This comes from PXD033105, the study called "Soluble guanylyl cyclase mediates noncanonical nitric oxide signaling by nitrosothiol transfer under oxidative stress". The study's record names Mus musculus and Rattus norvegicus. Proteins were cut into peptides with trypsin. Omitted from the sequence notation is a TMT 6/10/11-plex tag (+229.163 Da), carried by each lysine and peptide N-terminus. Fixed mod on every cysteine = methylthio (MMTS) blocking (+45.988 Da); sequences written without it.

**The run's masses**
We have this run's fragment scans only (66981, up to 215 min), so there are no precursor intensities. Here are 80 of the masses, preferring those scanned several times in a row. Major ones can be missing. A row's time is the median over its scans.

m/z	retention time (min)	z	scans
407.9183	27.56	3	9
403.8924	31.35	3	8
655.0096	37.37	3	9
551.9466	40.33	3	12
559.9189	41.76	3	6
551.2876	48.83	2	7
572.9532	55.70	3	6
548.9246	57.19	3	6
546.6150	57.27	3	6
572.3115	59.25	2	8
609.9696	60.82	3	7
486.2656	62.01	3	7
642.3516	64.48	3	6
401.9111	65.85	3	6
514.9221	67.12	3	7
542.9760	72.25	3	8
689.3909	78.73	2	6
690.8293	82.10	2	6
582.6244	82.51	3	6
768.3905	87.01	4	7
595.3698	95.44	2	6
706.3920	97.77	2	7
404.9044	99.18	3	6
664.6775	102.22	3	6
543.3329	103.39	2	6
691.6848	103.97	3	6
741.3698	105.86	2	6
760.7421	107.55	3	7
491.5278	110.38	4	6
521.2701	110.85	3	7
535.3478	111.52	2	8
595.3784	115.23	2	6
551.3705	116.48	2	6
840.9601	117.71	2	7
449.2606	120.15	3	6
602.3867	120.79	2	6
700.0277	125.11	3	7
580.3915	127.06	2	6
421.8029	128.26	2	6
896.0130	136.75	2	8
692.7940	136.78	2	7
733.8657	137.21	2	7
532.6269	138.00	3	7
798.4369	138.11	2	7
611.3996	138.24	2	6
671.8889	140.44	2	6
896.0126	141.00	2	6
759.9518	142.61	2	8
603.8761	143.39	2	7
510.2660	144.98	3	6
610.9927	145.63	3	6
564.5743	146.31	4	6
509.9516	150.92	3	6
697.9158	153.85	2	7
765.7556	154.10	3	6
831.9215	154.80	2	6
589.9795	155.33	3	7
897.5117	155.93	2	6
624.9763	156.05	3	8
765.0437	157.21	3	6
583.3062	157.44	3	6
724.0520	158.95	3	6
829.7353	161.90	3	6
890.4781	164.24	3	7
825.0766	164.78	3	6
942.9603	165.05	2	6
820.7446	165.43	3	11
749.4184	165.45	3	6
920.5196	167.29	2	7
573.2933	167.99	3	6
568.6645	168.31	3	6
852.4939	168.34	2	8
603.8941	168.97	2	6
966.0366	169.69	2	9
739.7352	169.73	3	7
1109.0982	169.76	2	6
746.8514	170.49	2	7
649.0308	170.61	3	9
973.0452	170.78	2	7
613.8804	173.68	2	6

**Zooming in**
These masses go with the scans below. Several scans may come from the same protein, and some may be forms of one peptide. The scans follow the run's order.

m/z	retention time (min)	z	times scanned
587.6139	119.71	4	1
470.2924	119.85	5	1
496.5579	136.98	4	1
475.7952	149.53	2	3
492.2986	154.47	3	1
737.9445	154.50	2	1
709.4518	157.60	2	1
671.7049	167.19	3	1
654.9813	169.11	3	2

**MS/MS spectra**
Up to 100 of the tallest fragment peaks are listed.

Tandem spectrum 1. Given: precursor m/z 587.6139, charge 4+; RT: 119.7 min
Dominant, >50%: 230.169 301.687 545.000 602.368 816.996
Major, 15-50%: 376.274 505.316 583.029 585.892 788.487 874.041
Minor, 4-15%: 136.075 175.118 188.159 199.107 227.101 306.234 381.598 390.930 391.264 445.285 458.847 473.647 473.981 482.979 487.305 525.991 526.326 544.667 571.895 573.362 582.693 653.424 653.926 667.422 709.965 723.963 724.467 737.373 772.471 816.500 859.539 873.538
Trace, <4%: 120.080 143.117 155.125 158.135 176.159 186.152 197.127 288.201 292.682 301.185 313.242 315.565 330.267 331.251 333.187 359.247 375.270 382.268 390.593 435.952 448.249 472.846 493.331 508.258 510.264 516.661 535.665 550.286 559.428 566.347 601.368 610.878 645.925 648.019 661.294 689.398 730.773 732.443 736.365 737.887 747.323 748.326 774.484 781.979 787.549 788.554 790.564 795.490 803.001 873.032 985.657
Fragment matches:
| m/z | ion |
|---|---|
| 136.075 | Y immonium |
| 199.107 | internal-PE-CO |
| 227.101 | internal-PE |
| 230.169 | tag ion |
| 292.682 | y3-H2O^2 |
| 301.687 | y3^2 |
| 315.565 | b2^3 |
| 359.247 | y1-NH3 |
| 376.274 | y1 |
| 390.930 | b4^3 |
| 391.264 | b4^3+i |
| 445.285 | b5^3 |
| 472.846 | b2^2 |
| 482.979 | b6^3 |
| 487.305 | y2-H2O |
| 505.316 | y2 |
| 525.991 | b7^3 |
| 526.326 | b7^3+i |
| 545.000 | b8^3 |
| 559.428 | a1 |
| 582.693 | b9^3 |
| 583.029 | b9^3+i |
| 585.892 | b4^2 |
| 602.368 | y3 |
| 667.422 | b5^2 |
| 723.963 | b6^2 |
| 724.467 | b6^2+i |
| 772.471 | y5 |
| 788.487 | b7^2 |
| 816.996 | b8^2 |
| 873.538 | b9^2 |
| 874.041 | b9^2+i |
Candidate sequences:
1) KKPEYLEGLPEK (confidence 99%)

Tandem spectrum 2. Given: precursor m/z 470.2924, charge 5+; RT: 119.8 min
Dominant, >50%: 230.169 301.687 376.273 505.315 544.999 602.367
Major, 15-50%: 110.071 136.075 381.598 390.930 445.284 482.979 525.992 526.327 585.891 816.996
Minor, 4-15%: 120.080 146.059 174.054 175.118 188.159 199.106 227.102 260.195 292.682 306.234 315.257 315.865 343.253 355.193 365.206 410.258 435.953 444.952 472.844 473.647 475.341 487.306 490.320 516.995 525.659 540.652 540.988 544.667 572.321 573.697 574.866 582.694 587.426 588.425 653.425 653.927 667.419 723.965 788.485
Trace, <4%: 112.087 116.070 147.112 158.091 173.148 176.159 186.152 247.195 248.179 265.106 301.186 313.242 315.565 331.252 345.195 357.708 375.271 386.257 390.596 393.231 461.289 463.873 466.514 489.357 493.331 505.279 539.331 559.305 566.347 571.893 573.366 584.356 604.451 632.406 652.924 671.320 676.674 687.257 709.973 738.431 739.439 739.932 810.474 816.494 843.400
The same neutral mass as scan 1, in a different charge state and at about the same time. Recurring here: that scan's b7^3, b8^2, b8^3, b9^3, y1, y2, y3 and y3^2.
Fragment matches:
| m/z | ion |
|---|---|
| 136.075 | Y immonium |
| 199.106 | internal-PE-CO |
| 227.102 | internal-PE |
| 230.169 | tag ion |
| 292.682 | y3-H2O^2 |
| 301.687 | y3^2 |
| 315.565 | b2^3 |
| 376.273 | y1 |
| 390.930 | b4^3 |
| 445.284 | b5^3 |
| 472.844 | b2^2 |
| 482.979 | b6^3 |
| 487.306 | y2-H2O |
| 505.315 | y2 |
| 525.992 | b7^3 |
| 526.327 | b7^3+i |
| 544.999 | b8^3 |
| 582.694 | b9^3 |
| 584.356 | y3-H2O |
| 585.891 | b4^2 |
| 587.426 | b1 |
| 602.367 | y3 |
| 667.419 | b5^2 |
| 723.965 | b6^2 |
| 788.485 | b7^2 |
| 816.996 | b8^2 |
Candidate sequences:
1) KKPEYLEGLPEK (confidence 99%)

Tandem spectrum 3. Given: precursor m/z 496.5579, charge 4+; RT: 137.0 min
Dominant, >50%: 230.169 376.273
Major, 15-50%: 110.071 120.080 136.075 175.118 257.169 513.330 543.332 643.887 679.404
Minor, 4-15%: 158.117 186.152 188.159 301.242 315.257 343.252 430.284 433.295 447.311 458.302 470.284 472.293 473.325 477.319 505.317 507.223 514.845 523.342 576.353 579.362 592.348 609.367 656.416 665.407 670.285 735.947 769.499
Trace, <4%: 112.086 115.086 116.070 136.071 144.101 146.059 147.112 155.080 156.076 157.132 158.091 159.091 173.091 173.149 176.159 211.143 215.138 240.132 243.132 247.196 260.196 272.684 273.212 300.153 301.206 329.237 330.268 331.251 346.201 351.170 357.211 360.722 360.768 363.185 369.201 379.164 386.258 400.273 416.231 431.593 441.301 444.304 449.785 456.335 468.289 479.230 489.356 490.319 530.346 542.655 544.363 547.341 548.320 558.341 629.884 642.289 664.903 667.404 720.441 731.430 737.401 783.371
Fragment matches:
| m/z | ion |
|---|---|
| 110.071 | H immonium |
| 230.169 | tag ion |
| 257.169 | y2^2 |
| 301.242 | a1 |
| 329.237 | b1 |
| 376.273 | y1 |
| 430.284 | b2 |
| 449.785 | b4-NH3^2 |
| 458.302 | b4^2 |
| 513.330 | y2 |
| 514.845 | b5^2 |
| 530.346 | a3 |
| 558.341 | b3 |
| 579.362 | b6^2 |
| 643.887 | b7^2 |
| 679.404 | b8^2 |
| 735.947 | b9^2 |
Candidate sequences:
1) VTQKLEEALHK (confidence 99%)

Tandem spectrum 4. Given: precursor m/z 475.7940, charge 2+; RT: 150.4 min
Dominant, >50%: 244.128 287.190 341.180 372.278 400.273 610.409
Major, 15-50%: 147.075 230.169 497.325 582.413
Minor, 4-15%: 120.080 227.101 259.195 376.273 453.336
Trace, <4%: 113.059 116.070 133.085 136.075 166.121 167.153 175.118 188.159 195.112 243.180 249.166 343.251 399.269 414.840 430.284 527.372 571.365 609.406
Fragment matches:
| m/z | ion |
|---|---|
| 147.075 | y1 |
| 195.112 | internal-PP |
| 227.101 | y2-NH3 |
| 230.169 | tag ion |
| 244.128 | y2 |
| 259.195 | a1 |
| 287.190 | b1 |
| 341.180 | y3 |
| 372.278 | a2 |
| 400.273 | b2 |
| 497.325 | b3 |
| 582.413 | a4 |
| 610.409 | b4 |
Candidate sequences:
1) GIPLPPQ (confidence 95%)
2) GLPLPPQ (confidence 5%)
Mass alone cannot separate the I and L versions.

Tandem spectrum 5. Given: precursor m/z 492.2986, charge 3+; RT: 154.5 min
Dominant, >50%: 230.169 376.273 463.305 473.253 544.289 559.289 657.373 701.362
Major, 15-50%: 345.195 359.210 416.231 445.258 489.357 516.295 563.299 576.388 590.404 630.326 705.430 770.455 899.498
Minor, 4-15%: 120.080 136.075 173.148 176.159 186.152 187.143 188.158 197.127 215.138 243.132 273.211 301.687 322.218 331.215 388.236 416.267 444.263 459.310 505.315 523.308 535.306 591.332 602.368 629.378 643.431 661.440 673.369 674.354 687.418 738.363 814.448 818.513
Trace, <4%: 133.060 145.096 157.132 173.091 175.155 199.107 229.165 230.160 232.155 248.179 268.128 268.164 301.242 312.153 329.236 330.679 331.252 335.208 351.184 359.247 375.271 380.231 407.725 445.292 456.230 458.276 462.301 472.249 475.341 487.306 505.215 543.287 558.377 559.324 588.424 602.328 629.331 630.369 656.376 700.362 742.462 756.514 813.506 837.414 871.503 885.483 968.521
Fragment matches:
| m/z | ion |
|---|---|
| 215.138 | internal-LE-CO |
| 230.169 | tag ion |
| 232.155 | y2^2 |
| 243.132 | internal-LE |
| 331.215 | a1 |
| 359.210 | b1 |
| 359.247 | y1-NH3 |
| 376.273 | y1 |
| 445.258 | a2 |
| 445.292 | y2-H2O |
| 456.230 | b2-NH3 |
| 463.305 | y2 |
| 473.253 | b2 |
| 516.295 | a3 |
| 544.289 | b3 |
| 558.377 | y3-H2O |
| 576.388 | y3 |
| 629.378 | a4 |
| 657.373 | b4 |
| 687.418 | y4-H2O |
| 705.430 | y4 |
| 742.462 | a5 |
| 770.455 | b5 |
| 818.513 | y5 |
| 871.503 | a6 |
| 899.498 | b6 |
Candidate sequences:
1) ENALLELSK (confidence 99%)

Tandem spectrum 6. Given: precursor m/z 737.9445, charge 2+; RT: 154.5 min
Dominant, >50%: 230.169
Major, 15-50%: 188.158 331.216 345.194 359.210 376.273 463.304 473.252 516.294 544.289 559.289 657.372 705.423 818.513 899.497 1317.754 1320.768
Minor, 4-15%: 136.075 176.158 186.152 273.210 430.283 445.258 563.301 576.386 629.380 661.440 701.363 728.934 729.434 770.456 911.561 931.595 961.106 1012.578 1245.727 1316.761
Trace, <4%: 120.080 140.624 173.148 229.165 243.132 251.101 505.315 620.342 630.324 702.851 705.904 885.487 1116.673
The same neutral mass as scan 5, at another charge and at about the same time. Shared peaks include that scan's b4, b5, b6, y1, y2, y3, y4 and y5.
Fragment matches:
| m/z | ion |
|---|---|
| 230.169 | tag ion |
| 243.132 | internal-LE |
| 331.216 | a1 |
| 359.210 | b1 |
| 376.273 | y1 |
| 445.258 | a2 |
| 463.304 | y2 |
| 473.252 | b2 |
| 516.294 | a3 |
| 544.289 | b3 |
| 576.386 | y3 |
| 629.380 | a4 |
| 657.372 | b4 |
| 705.423 | y4 |
| 728.934 | precursor-H2O^2 |
| 729.434 | precursor-NH3^2 |
| 770.456 | b5 |
| 818.513 | y5 |
| 899.497 | b6 |
| 931.595 | y6 |
| 1012.578 | b7 |
| 1116.673 | y8 |
Candidate sequences:
1) ENALLELSK (confidence 99%)

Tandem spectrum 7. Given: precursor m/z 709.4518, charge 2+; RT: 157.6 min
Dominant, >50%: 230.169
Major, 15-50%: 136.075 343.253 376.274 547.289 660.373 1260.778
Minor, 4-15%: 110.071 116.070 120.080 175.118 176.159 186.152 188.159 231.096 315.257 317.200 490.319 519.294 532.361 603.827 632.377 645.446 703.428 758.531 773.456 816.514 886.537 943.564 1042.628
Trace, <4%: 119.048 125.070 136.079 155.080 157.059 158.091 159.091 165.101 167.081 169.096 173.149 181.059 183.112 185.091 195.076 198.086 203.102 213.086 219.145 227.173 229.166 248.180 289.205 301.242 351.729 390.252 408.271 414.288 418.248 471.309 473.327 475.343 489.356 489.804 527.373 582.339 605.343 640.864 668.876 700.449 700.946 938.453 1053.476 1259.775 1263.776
Fragment matches:
| m/z | ion |
|---|---|
| 230.169 | tag ion |
| 289.205 | a1 |
| 317.200 | b1 |
| 376.274 | y1 |
| 390.252 | a2 |
| 418.248 | b2 |
| 475.343 | y2 |
| 519.294 | a3 |
| 532.361 | y3 |
| 547.289 | b3 |
| 632.377 | a4 |
| 645.446 | y4 |
| 660.373 | b4 |
| 700.449 | precursor-H2O^2 |
| 700.946 | precursor-H2O^2+i |
| 758.531 | y5 |
| 773.456 | b5 |
| 886.537 | b6 |
| 943.564 | b7 |
| 1042.628 | b8 |
Candidate sequences:
1) STELLLGVK (confidence 99%)

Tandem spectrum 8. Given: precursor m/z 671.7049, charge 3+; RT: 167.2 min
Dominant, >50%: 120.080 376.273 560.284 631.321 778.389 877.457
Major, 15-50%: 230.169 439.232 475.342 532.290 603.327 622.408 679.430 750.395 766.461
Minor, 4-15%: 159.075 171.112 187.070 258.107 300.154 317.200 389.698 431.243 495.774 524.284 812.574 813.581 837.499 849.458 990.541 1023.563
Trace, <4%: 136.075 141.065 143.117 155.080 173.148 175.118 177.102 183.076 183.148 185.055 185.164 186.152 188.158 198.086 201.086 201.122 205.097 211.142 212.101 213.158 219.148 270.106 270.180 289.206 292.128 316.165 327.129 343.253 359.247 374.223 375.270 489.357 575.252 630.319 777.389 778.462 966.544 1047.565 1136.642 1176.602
Fragment matches:
| m/z | ion |
|---|---|
| 120.080 | F immonium |
| 141.065 | internal-AS-H2O |
| 143.117 | internal-LG-CO |
| 159.075 | internal-AS |
| 171.112 | internal-LG |
| 177.102 | internal-GF-CO |
| 183.076 | internal-EA-H2O |
| 185.164 | internal-VL-CO |
| 187.070 | internal-GE |
| 201.086 | internal-EA |
| 205.097 | internal-GF |
| 213.158 | internal-VL |
| 230.169 | tag ion |
| 258.107 | internal-GEA |
| 270.180 | internal-VLG |
| 289.206 | a1 |
| 292.128 | internal-SGF |
| 300.154 | internal-LGE |
| 317.200 | b1 |
| 359.247 | y1-NH3 |
| 374.223 | b2 |
| 376.273 | y1 |
| 431.243 | b3 |
| 475.342 | y2 |
| 532.290 | a4 |
| 560.284 | b4 |
| 603.327 | a5 |
| 622.408 | y3 |
| 631.321 | b5 |
| 679.430 | y4 |
| 750.395 | a6 |
| 766.461 | y5 |
| 778.389 | b6 |
| 837.499 | y6 |
| 849.458 | a7 |
| 877.457 | b7 |
| 966.544 | y7 |
| 990.541 | b8 |
| 1023.563 | y8 |
| 1047.565 | b9 |
| 1136.642 | y9 |
| 1176.602 | b10 |
Candidate sequences:
1) SGGEAFVLGEASGFVK (confidence 99%)

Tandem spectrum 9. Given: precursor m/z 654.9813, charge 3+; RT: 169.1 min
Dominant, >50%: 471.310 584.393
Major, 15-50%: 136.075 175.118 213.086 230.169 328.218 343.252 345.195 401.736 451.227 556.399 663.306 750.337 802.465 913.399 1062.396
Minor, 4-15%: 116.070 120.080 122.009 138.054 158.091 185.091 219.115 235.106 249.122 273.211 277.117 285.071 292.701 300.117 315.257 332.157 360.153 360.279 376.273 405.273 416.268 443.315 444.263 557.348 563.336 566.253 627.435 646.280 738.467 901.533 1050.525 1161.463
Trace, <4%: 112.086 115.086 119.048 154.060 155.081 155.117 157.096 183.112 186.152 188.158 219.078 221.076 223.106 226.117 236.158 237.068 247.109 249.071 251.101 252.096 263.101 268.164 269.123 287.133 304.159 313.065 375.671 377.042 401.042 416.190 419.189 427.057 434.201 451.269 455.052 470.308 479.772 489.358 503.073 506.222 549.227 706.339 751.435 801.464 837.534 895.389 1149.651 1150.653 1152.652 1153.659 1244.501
Fragment matches:
| m/z | ion |
|---|---|
| 112.086 | R-NH3 immonium |
| 120.080 | F immonium |
| 136.075 | Y immonium |
| 157.096 | internal-SP-CO |
| 158.091 | y1-NH3 |
| 175.118 | y1 |
| 185.091 | internal-SP |
| 213.086 | internal-PD |
| 219.078 | internal-AM[Oxidation] |
| 219.115 | internal-M[Oxidation]V-CO |
| 221.076 | internal-VC-CO |
| 223.106 | internal-YS-CO |
| 226.117 | y3^2 |
| 230.169 | tag ion |
| 235.106 | internal-DF-CO |
| 247.109 | internal-M[Oxidation]V |
| 249.071 | internal-VC |
| 249.122 | internal-FE-CO |
| 251.101 | internal-YS |
| 263.101 | internal-DF |
| 277.117 | internal-FE |
| 285.071 | internal-CY-CO |
| 287.133 | y2-NH3 |
| 300.117 | internal-SPD |
| 304.159 | y2 |
| 313.065 | internal-CY |
| 315.257 | a1 |
| 332.157 | y5^2 |
| 343.252 | b1 |
| 360.153 | internal-PDF |
| 375.671 | y6^2 |
| 434.201 | y3-NH3 |
| 443.315 | a2 |
| 451.227 | y3 |
| 471.310 | b2 |
| 549.227 | y4-NH3 |
| 556.399 | a3 |
| 566.253 | y4 |
| 584.393 | b3 |
| 646.280 | y5-NH3 |
| 663.306 | y5 |
| 738.467 | b5-CH4SO |
| 750.337 | y6 |
| 802.465 | b5 |
| 837.534 | b6-CH4SO |
| 895.389 | y7-H2O |
| 901.533 | b6 |
| 913.399 | y7 |
| 1050.525 | b7 |
| 1062.396 | y8 |
| 1161.463 | y9 |
| 1244.501 | y10-CH4SO |
Candidate sequences:
1) LQLAM[Oxidation]VCYSPDFER (confidence 99%)

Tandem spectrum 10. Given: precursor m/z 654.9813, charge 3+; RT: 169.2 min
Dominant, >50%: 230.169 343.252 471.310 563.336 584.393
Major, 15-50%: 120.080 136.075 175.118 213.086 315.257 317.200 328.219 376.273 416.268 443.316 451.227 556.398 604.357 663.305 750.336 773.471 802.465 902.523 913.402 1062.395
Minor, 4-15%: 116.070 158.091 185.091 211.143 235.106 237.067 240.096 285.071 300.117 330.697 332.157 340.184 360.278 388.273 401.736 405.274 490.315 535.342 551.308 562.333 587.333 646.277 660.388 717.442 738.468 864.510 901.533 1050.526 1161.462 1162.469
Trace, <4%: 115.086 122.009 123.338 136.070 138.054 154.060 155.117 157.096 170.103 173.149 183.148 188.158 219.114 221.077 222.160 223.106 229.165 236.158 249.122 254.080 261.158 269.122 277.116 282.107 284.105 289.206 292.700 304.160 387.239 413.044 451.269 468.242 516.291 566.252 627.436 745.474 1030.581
The same precursor as scan 9 and at about the same time. Recurring here: that scan's y3, y4, y5, y5^2, y6, y7, y8 and y9.
Fragment matches:
| m/z | ion |
|---|---|
| 120.080 | F immonium |
| 136.075 | Y immonium |
| 157.096 | internal-SP-CO |
| 158.091 | y1-NH3 |
| 175.118 | y1 |
| 185.091 | internal-SP |
| 213.086 | internal-PD |
| 230.169 | tag ion |
| 249.122 | internal-FE-CO |
| 277.116 | internal-FE |
| 282.107 | internal-SPD-H2O |
| 300.117 | internal-SPD |
| 304.160 | y2 |
| 315.257 | a1 |
| 332.157 | y5^2 |
| 343.252 | b1 |
| 443.316 | a2 |
| 451.227 | y3 |
| 471.310 | b2 |
| 556.398 | a3 |
| 566.252 | y4 |
| 584.393 | b3 |
| 646.277 | y5-NH3 |
| 663.305 | y5 |
| 738.468 | b5-CH4SO |
| 750.336 | y6 |
| 802.465 | b5 |
| 901.533 | b6 |
| 913.402 | y7 |
| 1050.526 | b7 |
| 1062.395 | y8 |
| 1161.462 | y9 |
| 1162.469 | y9+i |
Candidate sequences:
1) LQLAM[Oxidation]VCYSPDFER (confidence 99%)

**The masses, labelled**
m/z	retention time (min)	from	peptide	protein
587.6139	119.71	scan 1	KKPEYLEGLPEK	Gstm2
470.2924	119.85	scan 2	KKPEYLEGLPEK	Gstm2
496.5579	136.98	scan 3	VTQKLEEALHK	Snx18
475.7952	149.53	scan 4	GIPLPPQ	Cnot9 (or a close relative)
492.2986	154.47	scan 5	ENALLELSK	Cnot9
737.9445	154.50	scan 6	ENALLELSK	Cnot9
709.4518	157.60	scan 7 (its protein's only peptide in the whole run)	STELLLGVK	Rictor (rests on one peptide)
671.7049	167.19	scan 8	SGGEAFVLGEASGFVK	Snx18
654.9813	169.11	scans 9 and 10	LQLAM[Oxidation]VCYSPDFER	Gstm2

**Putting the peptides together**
- Scans 1, 2, 9 and 10: 2 peptides of Glutathione S-transferase Mu 2 (Gstm2, P08010, Rattus norvegicus). These scans cover residues 109-134 of its 218 residues.
- Scans 3 and 8: 2 peptides of Sorting nexin (Snx18, D3ZZ38, Rattus norvegicus). These scans cover residues 229-244 and 601-611 of its 615 residues.
- Scans 4, 5 and 6: 2 peptides of CCR4-NOT transcription complex subunit 9 (Cnot9, Q5PQL2, Rattus norvegicus). These scans cover residues 36-44 and 293-299 of its 299 residues. 1 of the peptides could also come from a close relative.